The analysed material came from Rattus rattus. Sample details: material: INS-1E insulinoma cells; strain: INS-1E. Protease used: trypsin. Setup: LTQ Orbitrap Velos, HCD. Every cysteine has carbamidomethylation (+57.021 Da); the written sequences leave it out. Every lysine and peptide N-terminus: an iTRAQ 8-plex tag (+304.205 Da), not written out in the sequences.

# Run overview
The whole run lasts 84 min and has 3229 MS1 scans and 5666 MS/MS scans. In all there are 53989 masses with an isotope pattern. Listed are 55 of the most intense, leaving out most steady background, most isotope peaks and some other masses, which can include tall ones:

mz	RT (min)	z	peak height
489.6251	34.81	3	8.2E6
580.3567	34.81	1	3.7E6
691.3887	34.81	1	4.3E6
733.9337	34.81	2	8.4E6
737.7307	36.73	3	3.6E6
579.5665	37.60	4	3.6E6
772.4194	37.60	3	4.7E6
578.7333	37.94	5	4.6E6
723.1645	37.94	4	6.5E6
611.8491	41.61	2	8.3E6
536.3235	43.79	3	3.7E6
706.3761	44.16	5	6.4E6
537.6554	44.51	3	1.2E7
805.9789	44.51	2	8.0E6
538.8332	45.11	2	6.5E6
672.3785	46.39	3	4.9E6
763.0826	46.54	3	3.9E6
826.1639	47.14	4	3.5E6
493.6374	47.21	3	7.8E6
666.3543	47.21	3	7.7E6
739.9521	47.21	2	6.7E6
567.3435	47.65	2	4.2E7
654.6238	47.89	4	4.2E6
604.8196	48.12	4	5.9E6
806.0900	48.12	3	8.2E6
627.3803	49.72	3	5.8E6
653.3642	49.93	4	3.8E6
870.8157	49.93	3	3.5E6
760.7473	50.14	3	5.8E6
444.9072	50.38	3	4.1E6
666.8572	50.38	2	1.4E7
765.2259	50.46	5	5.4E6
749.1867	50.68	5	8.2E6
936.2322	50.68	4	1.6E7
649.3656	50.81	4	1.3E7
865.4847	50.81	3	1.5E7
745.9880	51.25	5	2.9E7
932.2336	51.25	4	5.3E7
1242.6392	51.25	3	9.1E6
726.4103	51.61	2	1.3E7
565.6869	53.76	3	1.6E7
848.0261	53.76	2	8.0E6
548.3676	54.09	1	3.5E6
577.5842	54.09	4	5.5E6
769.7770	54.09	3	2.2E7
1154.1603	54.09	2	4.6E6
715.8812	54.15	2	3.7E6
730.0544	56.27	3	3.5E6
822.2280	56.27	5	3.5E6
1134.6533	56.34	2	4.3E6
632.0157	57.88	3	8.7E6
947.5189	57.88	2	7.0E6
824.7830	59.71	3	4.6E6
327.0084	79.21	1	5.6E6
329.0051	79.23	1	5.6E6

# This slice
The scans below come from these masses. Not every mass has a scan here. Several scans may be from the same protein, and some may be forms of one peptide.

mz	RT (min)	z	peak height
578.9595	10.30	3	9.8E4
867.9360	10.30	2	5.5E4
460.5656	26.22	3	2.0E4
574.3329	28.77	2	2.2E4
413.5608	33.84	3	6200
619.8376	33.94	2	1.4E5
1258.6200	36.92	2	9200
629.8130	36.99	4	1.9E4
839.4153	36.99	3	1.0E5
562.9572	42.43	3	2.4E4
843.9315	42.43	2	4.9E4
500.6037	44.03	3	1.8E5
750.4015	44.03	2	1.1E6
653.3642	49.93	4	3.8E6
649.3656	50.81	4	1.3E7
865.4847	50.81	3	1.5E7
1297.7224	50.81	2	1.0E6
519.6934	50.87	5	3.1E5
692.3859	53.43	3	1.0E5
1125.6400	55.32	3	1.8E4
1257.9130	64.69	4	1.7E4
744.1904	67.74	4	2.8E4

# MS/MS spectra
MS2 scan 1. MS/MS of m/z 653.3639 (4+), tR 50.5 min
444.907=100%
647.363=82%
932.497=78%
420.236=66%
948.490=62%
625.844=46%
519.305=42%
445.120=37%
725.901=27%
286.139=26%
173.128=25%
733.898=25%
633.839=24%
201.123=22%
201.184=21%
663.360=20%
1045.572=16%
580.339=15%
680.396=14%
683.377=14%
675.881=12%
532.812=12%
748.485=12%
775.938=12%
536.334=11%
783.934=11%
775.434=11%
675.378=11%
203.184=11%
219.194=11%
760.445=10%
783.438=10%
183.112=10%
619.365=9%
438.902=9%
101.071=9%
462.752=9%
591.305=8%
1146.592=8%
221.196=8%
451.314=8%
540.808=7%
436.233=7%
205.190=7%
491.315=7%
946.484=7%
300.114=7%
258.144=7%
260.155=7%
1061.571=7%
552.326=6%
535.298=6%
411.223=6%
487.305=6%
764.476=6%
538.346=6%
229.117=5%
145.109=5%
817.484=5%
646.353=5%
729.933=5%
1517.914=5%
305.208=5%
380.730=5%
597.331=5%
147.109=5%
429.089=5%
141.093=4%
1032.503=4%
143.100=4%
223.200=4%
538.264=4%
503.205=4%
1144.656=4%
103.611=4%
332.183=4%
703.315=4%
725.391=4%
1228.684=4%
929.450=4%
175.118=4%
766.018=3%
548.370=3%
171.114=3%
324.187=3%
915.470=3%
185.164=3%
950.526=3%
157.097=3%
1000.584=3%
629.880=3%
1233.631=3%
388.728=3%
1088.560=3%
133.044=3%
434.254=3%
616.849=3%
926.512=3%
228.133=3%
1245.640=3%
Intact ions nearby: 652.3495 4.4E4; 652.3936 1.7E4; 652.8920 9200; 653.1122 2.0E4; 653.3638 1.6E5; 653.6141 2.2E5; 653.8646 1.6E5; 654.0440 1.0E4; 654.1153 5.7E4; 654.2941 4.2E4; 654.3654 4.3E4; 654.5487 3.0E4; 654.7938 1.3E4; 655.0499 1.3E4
Interpreted peaks: 451.314 [y(1)]; 538.346 [y(2)]; 764.476 [y(4)]; 540.808 [y(6)^2]; 633.839 [y(8)^2]; 683.377 [y(9)^2]; 733.898 [y(10)^2]; 783.438 [y(11)^2]; 420.236 [b(1)]; 519.305 [b(2)]; 647.363 [b(3)]; 760.445 [b(4)]; 817.484 [b(5)]; 932.497 [b(6)]; 1045.572 [b(7)]; 1144.656 [b(8)]; 725.391 [y(10)-NH3^2]; 915.470 [b(6)-NH3]; 1228.684 [b(9)-NH3]; 491.315 [a(2)]; 619.365 [a(3)]; 258.144 [int(TVG)]; 286.139 [int(IGD)]; 503.205 [int(GECR)]; 101.071 [immonium Q]; 133.044 [immonium C(cam)]; 305.208 [intact tag]; 783.934 [y(11)^2 M+1]
Best candidate: DVQIGDIVTVGECRP[Oxidation]LSK (prob. 35%)

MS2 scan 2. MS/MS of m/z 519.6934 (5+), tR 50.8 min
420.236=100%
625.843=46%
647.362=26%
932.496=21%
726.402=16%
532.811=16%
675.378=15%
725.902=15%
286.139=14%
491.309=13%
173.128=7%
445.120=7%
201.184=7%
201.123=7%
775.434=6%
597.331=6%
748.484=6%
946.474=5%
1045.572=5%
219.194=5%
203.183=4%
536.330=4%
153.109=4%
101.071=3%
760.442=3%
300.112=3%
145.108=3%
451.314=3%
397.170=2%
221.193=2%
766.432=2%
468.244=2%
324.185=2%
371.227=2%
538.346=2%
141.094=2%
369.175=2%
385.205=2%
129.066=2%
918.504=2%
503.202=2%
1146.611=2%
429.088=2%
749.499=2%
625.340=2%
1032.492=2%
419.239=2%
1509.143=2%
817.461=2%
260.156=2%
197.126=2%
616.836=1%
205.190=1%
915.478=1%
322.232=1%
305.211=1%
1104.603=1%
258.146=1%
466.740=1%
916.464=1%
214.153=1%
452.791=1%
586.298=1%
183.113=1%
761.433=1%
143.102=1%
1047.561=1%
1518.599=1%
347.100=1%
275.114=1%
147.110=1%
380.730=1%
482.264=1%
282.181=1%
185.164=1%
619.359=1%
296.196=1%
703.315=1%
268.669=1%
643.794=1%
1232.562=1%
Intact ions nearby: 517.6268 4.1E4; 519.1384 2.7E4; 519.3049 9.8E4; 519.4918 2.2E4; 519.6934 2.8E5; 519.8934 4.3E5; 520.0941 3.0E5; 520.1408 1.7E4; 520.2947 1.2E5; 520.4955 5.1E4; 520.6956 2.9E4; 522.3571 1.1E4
Interpreted peaks: 451.314 [y(1)]; 538.346 [y(2)]; 748.484 [y(4)]; 452.791 [y(5)^2]; 532.811 [y(6)^2]; 597.331 [y(7)^2]; 625.843 [y(8)^2]; 675.378 [y(9)^2]; 725.902 [y(10)^2]; 775.434 [y(11)^2]; 420.236 [b(1)]; 647.362 [b(3)]; 760.442 [b(4)]; 817.461 [b(5)]; 932.496 [b(6)]; 1045.572 [b(7)]; 616.836 [y(8)-H2O^2]; 766.432 [y(11)-H2O^2]; 915.478 [b(6)-NH3]; 491.309 [a(2)]; 619.359 [a(3)]; 173.128 [int(VT-CO)]; 183.113 [int(VT-H2O)]; 201.123 [int(VT)]; 258.146 [int(TVG)]; 286.139 [int(IGD)]; 347.100 [int(GEC)]; 385.205 [int(GDIV)]; 503.202 [int(GECR)]; 101.071 [immonium Q]; 305.211 [intact tag]; 726.402 [y(10)^2 M+1]; 749.499 [y(4) M+1]; 761.433 [b(4) M+1]
Best candidate: DVQIGDIVTVGECRPLSK (prob. 99%)

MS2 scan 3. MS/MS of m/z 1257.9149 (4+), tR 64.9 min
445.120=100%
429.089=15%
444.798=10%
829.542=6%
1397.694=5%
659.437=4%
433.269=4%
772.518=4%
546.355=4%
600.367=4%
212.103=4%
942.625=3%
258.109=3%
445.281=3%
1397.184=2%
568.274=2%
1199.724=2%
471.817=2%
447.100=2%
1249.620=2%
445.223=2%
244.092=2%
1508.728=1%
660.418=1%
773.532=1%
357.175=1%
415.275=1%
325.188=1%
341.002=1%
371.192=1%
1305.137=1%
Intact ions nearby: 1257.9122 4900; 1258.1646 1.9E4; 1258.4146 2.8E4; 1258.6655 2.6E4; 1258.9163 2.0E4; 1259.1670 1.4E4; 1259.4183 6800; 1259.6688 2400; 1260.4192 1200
Interpreted peaks: 1397.184 [y(20)^2]; 433.269 [b(1)]; 546.355 [b(2)]; 659.437 [b(3)]; 772.518 [b(4)]; 829.542 [b(5)]; 942.625 [b(6)]; 1199.724 [b(8)]; 773.532 [b(4) M+1]; 1397.694 [y(20)^2 M+1]
Best candidate: QILLGIQELLNEPNIQDPAQAEAYTIYCQNRVEYEKR (prob. 60%)

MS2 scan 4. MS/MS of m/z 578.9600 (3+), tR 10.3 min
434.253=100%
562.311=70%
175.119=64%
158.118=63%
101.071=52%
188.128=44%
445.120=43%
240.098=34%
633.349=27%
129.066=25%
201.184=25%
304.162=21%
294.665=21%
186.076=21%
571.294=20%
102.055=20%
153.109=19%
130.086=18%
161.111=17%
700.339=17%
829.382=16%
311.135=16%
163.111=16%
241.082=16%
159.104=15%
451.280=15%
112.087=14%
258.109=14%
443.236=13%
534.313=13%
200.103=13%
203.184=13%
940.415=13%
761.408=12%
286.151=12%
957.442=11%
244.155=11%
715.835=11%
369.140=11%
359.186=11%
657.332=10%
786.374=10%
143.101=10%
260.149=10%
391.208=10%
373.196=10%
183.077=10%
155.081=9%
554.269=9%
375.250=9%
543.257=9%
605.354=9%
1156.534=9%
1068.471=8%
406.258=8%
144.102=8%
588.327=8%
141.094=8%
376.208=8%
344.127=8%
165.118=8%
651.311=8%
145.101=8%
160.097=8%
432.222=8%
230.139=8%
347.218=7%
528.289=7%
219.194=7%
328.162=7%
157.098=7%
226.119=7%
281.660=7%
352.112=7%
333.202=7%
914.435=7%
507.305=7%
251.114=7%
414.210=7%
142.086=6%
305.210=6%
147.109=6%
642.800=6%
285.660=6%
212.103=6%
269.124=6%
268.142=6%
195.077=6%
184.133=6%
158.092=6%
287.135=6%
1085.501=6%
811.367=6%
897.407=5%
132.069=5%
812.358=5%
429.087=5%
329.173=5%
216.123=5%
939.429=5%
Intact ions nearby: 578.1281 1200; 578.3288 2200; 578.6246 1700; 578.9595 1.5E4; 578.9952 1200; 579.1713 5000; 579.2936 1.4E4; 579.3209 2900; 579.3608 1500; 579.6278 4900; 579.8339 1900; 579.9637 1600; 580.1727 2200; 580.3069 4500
Interpreted peaks: 175.119 [y(1)]; 304.162 [y(2)]; 588.327 [y(4)]; 294.665 [y(4)^2]; 359.186 [y(5)^2]; 651.311 [y(10)^2]; 434.253 [b(1)]; 562.311 [b(2)]; 633.349 [b(3)]; 761.408 [b(4)]; 158.092 [y(1)-NH3]; 286.151 [y(2)-H2O]; 287.135 [y(2)-NH3]; 443.236 [y(3)-NH3]; 571.294 [y(4)-NH3]; 285.660 [y(4)-H2O^2]; 700.339 [y(5)-NH3]; 829.382 [y(6)-NH3]; 957.442 [y(7)-NH3]; 1085.501 [y(8)-NH3]; 543.257 [y(8)-NH3^2]; 1156.534 [y(9)-NH3]; 642.800 [y(10)-NH3^2]; 406.258 [a(1)]; 534.313 [a(2)]; 605.354 [a(3)]; 328.162 [int(QAQ)]; 414.210 [int(EQR)]; 101.071 [immonium Q]; 102.055 [immonium E]; 112.087 [immonium R-NH3]; 305.210 [intact tag]
Best candidate: EQAQQEEQRER (prob. 99%)

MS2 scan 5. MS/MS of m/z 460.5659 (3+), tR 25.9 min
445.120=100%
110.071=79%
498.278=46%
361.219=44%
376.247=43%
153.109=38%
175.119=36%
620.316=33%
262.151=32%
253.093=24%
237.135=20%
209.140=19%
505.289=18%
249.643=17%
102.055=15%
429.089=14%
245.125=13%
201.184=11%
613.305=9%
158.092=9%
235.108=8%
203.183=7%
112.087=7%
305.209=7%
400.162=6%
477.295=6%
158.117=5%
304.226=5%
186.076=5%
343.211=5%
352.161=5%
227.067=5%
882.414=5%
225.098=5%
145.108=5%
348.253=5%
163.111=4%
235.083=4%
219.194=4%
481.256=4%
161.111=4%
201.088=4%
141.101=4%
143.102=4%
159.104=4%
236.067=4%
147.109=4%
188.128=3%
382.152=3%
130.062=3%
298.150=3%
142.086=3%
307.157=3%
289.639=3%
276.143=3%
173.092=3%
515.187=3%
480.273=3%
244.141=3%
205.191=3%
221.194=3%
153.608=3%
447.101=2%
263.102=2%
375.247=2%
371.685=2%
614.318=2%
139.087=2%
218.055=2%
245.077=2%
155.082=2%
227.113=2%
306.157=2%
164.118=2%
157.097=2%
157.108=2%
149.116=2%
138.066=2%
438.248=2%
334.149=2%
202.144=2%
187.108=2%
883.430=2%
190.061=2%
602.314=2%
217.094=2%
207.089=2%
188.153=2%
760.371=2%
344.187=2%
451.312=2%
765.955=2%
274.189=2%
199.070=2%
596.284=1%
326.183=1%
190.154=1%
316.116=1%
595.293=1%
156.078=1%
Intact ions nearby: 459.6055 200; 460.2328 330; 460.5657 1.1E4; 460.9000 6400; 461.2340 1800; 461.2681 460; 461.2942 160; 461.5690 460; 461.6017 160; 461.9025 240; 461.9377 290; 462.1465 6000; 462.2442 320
Interpreted peaks: 175.119 [y(1)]; 262.151 [y(2)]; 361.219 [y(3)]; 498.278 [y(4)]; 249.643 [y(4)^2]; 613.305 [y(5)]; 307.157 [y(5)^2]; 760.371 [y(6)]; 376.247 [b(1)]; 505.289 [b(2)]; 620.316 [b(3)]; 882.414 [b(5)]; 157.108 [y(1)-H2O]; 158.092 [y(1)-NH3]; 244.141 [y(2)-H2O]; 245.125 [y(2)-NH3]; 343.211 [y(3)-H2O]; 480.273 [y(4)-H2O]; 481.256 [y(4)-NH3]; 595.293 [y(5)-H2O]; 596.284 [y(5)-NH3]; 298.150 [y(5)-H2O^2]; 371.685 [y(6)-H2O^2]; 602.314 [b(3)-H2O]; 348.253 [a(1)]; 477.295 [a(2)]; 187.108 [int(VS)]; 209.140 [int(HV-CO)]; 225.098 [int(DH-CO)]; 227.067 [int(ED-H2O)]; 235.108 [int(DF-CO)]; 237.135 [int(HV)]; 245.077 [int(ED)]; 253.093 [int(DH)]; 263.102 [int(DF)]; 352.161 [int(DHV)]; 400.162 [int(FDH)]; 515.187 [int(DFDH)]; 102.055 [immonium E]; 110.071 [immonium H]; 112.087 [immonium R-NH3]; 305.209 [intact tag]; 614.318 [y(5) M+1]; 883.430 [b(5) M+1]
Best candidate: AEDFDHVSR (prob. 99%)

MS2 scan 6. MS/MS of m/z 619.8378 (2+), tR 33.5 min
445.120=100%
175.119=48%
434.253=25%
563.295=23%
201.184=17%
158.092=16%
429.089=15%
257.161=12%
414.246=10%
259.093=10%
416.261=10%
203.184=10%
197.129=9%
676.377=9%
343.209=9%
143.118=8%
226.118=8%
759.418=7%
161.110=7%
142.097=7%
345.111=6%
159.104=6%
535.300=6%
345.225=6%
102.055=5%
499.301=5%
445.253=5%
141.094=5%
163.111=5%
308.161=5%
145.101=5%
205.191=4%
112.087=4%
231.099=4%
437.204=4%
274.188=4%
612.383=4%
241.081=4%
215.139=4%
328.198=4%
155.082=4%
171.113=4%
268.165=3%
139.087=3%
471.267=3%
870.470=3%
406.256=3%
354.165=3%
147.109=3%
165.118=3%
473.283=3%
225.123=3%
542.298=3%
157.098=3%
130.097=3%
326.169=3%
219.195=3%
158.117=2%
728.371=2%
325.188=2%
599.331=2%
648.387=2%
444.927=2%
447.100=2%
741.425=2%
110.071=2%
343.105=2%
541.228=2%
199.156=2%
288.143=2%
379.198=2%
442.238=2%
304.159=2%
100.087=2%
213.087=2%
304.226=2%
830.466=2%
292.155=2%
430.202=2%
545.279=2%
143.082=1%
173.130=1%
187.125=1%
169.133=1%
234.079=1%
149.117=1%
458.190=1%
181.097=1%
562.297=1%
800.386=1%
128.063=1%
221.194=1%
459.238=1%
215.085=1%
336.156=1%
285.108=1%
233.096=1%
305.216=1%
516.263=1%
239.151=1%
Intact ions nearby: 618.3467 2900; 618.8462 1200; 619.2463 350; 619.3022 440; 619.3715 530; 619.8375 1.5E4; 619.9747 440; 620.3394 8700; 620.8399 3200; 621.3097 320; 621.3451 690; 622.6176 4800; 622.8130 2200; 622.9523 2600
Interpreted peaks: 175.119 [y(1)]; 274.188 [y(2)]; 345.225 [y(3)]; 416.261 [y(4)]; 434.253 [b(1)]; 563.295 [b(2)]; 676.377 [b(3)]; 158.092 [y(1)-NH3]; 257.161 [y(2)-NH3]; 328.198 [y(3)-NH3]; 499.301 [y(5)-CH4SO]; 612.383 [y(6)-CH4SO]; 741.425 [y(7)-CH4SO]; 545.279 [b(2)-H2O]; 759.418 [b(4)-CH4SO]; 830.466 [b(5)-CH4SO]; 406.256 [a(1)]; 535.300 [a(2)]; 648.387 [a(3)]; 102.055 [immonium E]; 112.087 [immonium R-NH3]; 305.216 [intact tag]
Best candidate: EELM[Oxidation]AAVR (prob. 99%)

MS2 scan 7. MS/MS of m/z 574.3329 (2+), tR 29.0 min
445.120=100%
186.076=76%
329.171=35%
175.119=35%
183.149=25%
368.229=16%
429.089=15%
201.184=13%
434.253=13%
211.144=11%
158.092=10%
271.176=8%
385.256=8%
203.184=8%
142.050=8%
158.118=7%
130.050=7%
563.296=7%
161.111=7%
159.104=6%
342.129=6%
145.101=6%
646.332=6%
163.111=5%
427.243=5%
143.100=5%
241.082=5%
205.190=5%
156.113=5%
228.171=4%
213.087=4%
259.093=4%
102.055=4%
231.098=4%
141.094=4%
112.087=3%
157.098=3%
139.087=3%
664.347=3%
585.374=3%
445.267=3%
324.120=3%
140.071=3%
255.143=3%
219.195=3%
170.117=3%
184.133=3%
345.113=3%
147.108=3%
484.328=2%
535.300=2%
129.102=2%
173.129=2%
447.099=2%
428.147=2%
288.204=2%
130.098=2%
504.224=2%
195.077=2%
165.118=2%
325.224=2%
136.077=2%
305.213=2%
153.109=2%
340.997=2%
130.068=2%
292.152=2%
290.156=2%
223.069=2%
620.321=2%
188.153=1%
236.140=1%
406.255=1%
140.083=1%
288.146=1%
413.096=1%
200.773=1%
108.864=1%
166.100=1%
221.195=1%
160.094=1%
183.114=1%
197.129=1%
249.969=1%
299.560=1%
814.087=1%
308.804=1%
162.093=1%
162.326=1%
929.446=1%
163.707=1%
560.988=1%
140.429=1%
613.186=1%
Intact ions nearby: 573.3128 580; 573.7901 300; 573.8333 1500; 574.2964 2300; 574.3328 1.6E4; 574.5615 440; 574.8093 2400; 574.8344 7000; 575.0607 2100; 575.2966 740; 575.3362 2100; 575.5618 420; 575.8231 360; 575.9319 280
Interpreted peaks: 175.119 [y(1)]; 288.204 [y(2)]; 385.256 [y(3)]; 484.328 [y(4)]; 585.374 [y(5)]; 434.253 [b(1)]; 563.296 [b(2)]; 664.347 [b(3)]; 158.092 [y(1)-NH3]; 271.176 [y(2)-NH3]; 368.229 [y(3)-NH3]; 646.332 [b(3)-H2O]; 535.300 [a(2)]; 102.055 [immonium E]; 112.087 [immonium R-NH3]; 305.213 [intact tag]
Best candidate: EETVPLR (prob. 99%)

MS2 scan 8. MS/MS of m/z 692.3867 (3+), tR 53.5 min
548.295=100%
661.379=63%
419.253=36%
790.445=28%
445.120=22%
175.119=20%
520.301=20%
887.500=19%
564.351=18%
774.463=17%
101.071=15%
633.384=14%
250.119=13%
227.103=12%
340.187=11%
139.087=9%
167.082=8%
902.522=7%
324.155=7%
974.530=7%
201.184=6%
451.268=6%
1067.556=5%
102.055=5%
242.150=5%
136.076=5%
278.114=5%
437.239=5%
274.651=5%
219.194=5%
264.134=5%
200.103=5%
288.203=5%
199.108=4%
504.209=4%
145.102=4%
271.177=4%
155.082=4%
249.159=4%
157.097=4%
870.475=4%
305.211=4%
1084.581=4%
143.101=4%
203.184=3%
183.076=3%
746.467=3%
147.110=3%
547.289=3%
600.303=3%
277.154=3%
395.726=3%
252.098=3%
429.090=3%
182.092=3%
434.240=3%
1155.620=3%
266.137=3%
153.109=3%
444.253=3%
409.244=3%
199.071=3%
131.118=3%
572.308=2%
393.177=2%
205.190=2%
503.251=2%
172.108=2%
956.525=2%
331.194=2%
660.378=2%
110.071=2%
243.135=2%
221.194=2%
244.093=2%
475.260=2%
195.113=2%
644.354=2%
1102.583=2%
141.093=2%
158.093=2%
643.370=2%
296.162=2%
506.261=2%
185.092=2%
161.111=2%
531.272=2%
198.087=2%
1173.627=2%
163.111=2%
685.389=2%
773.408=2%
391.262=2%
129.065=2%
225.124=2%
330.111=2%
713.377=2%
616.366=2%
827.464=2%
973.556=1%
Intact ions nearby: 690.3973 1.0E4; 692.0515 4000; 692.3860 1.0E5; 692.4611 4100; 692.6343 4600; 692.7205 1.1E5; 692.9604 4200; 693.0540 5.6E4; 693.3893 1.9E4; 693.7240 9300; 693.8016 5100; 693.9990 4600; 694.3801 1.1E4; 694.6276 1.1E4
Interpreted peaks: 175.119 [y(1)]; 288.203 [y(2)]; 451.268 [y(3)]; 564.351 [y(4)]; 790.445 [y(6)]; 395.726 [y(6)^2]; 887.500 [y(7)]; 444.253 [y(7)^2]; 974.530 [y(8)]; 1102.583 [y(9)]; 1173.627 [y(10)]; 419.253 [b(1)]; 548.295 [b(2)]; 661.379 [b(3)]; 774.463 [b(4)]; 902.522 [b(5)]; 973.556 [b(6)]; 158.093 [y(1)-NH3]; 271.177 [y(2)-NH3]; 434.240 [y(3)-NH3]; 870.475 [y(7)-NH3]; 1155.620 [y(10)-H2O]; 531.272 [b(2)-NH3]; 643.370 [b(3)-H2O]; 644.354 [b(3)-NH3]; 956.525 [b(6)-NH3]; 1084.581 [b(7)-NH3]; 391.262 [a(1)]; 520.301 [a(2)]; 633.384 [a(3)]; 746.467 [a(4)]; 157.097 [int(SP-CO)]; 167.082 [int(SP-H2O)]; 172.108 [int(QA-CO)]; 185.092 [int(SP)]; 195.113 [int(PP)]; 199.108 [int(PE-CO)]; 200.103 [int(QA)]; 225.124 [int(EL-H2O)]; 227.103 [int(PE)]; 242.150 [int(LQ)]; 243.135 [int(EL)]; 249.159 [int(LY-CO)]; 277.154 [int(LY)]; 324.155 [int(PPE)]; 340.187 [int(PEL)]; 437.239 [int(PPEL)]; 503.251 [int(PELY)]; 600.303 [int(PPELY)]; 713.377 [int(PPELYL)]; 101.071 [immonium Q]; 102.055 [immonium E]; 136.076 [immonium Y]; 305.211 [intact tag]
Best candidate: NELLQAQSPPELYLR (prob. 99%)

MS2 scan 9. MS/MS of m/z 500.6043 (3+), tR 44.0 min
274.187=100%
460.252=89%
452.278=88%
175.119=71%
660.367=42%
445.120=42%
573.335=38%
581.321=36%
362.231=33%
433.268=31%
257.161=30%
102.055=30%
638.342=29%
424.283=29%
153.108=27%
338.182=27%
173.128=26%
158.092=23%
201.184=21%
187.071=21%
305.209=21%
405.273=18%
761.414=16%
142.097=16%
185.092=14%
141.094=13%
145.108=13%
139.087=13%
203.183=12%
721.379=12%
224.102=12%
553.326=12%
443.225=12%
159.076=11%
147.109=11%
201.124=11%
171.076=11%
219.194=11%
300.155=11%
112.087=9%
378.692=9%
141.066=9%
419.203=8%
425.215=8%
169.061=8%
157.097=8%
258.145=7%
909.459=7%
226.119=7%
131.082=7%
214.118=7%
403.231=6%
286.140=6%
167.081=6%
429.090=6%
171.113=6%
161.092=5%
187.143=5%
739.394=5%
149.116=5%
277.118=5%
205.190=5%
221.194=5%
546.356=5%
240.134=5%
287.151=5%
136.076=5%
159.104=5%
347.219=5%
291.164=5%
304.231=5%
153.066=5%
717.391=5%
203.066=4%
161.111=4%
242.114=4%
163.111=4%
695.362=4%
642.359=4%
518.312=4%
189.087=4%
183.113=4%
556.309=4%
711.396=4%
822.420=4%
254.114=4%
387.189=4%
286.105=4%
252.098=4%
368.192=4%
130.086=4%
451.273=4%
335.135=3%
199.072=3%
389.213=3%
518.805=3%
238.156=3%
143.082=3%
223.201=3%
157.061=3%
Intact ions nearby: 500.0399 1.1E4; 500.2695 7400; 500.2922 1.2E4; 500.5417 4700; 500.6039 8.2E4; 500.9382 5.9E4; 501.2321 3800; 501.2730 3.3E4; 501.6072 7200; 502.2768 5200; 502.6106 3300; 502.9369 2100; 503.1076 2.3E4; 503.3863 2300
Interpreted peaks: 175.119 [y(1)]; 274.187 [y(2)]; 403.231 [y(3)]; 460.252 [y(4)]; 573.335 [y(5)]; 660.367 [y(6)]; 761.414 [y(7)]; 452.278 [b(1)]; 581.321 [b(2)]; 638.342 [b(3)]; 739.394 [b(4)]; 158.092 [y(1)-NH3]; 257.161 [y(2)-NH3]; 443.225 [y(4)-NH3]; 556.309 [y(5)-NH3]; 642.359 [y(6)-H2O]; 721.379 [b(4)-H2O]; 909.459 [b(6)-H2O]; 424.283 [a(1)]; 553.326 [a(2)]; 711.396 [a(4)]; 131.082 [int(GT-CO)]; 141.066 [int(GT-H2O)]; 159.076 [int(GT)]; 161.092 [int(TS-CO)]; 169.061 [int(EG-H2O)]; 171.076 [int(TS-H2O)]; 171.113 [int(LG)]; 173.128 [int(SL-CO)]; 183.113 [int(SL-H2O)]; 187.071 [int(EG)]; 189.087 [int(TS)]; 201.124 [int(SL)]; 240.134 [int(SLG-H2O)]; 258.145 [int(SLG)]; 286.140 [int(GEV)]; 300.155 [int(LGE)]; 387.189 [int(SLGE)]; 102.055 [immonium E]; 112.087 [immonium R-NH3]; 305.209 [intact tag]
Best candidate: FEGTTSLGEVR (prob. 99%)

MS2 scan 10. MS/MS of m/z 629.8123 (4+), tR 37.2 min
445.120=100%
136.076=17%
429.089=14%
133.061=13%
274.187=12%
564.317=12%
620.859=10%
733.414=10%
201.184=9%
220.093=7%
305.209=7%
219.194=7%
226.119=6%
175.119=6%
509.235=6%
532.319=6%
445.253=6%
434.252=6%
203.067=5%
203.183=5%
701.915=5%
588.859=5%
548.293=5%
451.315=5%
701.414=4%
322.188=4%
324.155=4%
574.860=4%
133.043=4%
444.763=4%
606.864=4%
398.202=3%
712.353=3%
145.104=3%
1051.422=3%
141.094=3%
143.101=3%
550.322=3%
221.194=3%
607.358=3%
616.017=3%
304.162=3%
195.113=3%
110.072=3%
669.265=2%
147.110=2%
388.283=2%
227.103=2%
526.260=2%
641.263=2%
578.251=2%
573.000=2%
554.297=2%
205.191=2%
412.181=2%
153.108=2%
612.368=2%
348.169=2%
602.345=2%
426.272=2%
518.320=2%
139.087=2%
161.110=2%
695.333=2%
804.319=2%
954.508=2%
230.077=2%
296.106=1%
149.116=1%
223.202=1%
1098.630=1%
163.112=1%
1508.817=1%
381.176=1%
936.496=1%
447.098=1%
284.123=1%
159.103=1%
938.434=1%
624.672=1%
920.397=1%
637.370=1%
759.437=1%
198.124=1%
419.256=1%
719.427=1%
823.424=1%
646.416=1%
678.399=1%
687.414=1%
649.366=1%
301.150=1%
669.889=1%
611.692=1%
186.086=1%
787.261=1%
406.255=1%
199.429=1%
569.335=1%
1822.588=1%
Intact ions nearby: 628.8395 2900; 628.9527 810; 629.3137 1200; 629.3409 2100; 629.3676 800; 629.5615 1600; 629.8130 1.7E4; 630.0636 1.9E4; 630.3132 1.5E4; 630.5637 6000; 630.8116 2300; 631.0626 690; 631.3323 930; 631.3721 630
Interpreted peaks: 133.061 [y(1)]; 220.093 [y(2)]; 1051.422 [y(9)]; 434.252 [b(1)]; 548.293 [b(2)]; 695.333 [b(3)]; 564.317 [b(4)^2]; 620.859 [b(5)^2]; 733.414 [b(7)^2]; 203.067 [y(2)-NH3]; 406.255 [a(1)]; 284.123 [int(PEG)]; 324.155 [int(PPE)]; 381.176 [int(PPEG)]; 412.181 [int(PEGQ)]; 509.235 [int(PPEGQ)]; 669.265 [int(PPEGQC)]; 133.043 [immonium C(cam)]; 136.076 [immonium Y]; 305.209 [intact tag]
Best candidate: ENM[Oxidation]KLPQPPEGQCYSN (prob. 99%)

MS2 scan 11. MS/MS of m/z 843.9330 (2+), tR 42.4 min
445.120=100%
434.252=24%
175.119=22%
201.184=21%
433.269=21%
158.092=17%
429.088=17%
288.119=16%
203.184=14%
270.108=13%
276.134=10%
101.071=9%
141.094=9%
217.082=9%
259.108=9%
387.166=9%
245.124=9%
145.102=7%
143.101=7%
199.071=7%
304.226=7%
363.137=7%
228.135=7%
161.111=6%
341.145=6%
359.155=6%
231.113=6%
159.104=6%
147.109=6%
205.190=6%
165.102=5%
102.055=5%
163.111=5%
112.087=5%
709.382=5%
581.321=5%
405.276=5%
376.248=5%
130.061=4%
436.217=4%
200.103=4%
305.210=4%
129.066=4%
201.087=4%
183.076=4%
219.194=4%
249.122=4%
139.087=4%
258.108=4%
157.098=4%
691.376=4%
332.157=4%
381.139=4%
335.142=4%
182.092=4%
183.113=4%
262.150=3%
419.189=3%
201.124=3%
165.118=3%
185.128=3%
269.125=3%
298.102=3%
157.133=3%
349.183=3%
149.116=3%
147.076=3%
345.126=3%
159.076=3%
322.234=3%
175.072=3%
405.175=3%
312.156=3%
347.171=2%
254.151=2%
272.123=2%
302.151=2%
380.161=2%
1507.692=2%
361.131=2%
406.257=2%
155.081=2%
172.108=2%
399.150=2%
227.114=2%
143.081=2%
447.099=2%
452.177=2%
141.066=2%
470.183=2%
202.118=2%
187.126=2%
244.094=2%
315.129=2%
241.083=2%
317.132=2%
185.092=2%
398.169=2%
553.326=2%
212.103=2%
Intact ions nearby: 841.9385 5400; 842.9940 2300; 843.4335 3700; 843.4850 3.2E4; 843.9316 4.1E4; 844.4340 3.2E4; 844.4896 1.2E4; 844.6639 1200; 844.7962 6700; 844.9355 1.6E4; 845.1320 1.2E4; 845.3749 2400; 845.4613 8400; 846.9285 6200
Interpreted peaks: 175.119 [y(1)]; 262.150 [y(2)]; 349.183 [y(3)]; 436.217 [y(4)]; 691.376 [y(7)]; 434.252 [b(1)]; 581.321 [b(2)]; 709.382 [b(3)]; 158.092 [y(1)-NH3]; 245.124 [y(2)-NH3]; 332.157 [y(3)-NH3]; 419.189 [y(4)-NH3]; 406.257 [a(1)]; 553.326 [a(2)]; 101.071 [immonium Q]; 102.055 [immonium E]; 112.087 [immonium R-NH3]; 305.210 [intact tag]
Best candidate: EFQASEAALSSSR (prob. 99%)

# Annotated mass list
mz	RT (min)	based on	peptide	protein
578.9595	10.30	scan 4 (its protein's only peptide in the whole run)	EQAQQEEQRER	Tfeb (rests on one peptide)
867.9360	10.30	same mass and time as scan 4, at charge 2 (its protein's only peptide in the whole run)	EQAQQEEQRER	Tfeb (rests on one peptide)
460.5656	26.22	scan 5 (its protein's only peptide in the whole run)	AEDFDHVSR	Otud4 (rests on one peptide)
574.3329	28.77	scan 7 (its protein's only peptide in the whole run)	EETVPLR	Psmb1 (rests on one peptide)
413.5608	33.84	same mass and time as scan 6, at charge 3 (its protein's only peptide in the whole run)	EELM[Oxidation]AAVR	Psmd6 (rests on one peptide)
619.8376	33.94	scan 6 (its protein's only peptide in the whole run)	EELM[Oxidation]AAVR	Psmd6 (rests on one peptide)
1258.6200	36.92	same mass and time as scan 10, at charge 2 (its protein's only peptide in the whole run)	ENM[Oxidation]KLPQPPEGQCYSN	Ube2v1l1 (rests on one peptide)
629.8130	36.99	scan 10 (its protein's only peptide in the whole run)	ENM[Oxidation]KLPQPPEGQCYSN	Ube2v1l1 (rests on one peptide)
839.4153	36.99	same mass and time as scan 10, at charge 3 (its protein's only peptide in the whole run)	ENM[Oxidation]KLPQPPEGQCYSN	Ube2v1l1 (rests on one peptide)
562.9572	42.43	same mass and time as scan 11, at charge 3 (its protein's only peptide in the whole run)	EFQASEAALSSSR	Kifc1 (rests on one peptide)
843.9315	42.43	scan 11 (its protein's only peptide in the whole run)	EFQASEAALSSSR	Kifc1 (rests on one peptide)
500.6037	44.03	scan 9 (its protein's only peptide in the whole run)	FEGTTSLGEVR	Vps26b (rests on one peptide)
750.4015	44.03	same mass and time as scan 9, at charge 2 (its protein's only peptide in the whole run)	FEGTTSLGEVR	Vps26b (rests on one peptide)
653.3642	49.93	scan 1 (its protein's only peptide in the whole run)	DVQIGDIVTVGECRP[Oxidation]LSK (only a guess)	Rps11, if the peptide is right (rests on one peptide)
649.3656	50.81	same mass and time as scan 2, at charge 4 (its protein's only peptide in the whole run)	DVQIGDIVTVGECRPLSK	Rps11 (rests on one peptide)
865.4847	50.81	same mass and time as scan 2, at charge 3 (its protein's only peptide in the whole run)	DVQIGDIVTVGECRPLSK	Rps11 (rests on one peptide)
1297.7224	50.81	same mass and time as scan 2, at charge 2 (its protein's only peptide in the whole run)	DVQIGDIVTVGECRPLSK	Rps11 (rests on one peptide)
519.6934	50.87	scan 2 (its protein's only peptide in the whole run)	DVQIGDIVTVGECRPLSK	Rps11 (rests on one peptide)
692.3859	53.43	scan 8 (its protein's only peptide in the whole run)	NELLQAQSPPELYLR	Bag5 (rests on one peptide)
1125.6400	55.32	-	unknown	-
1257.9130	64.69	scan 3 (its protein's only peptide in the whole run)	QILLGIQELLNEPNIQDPAQAEAYTIYCQNRVEYEKR (uncertain)	Ube2i, if the peptide is right (rests on one peptide)
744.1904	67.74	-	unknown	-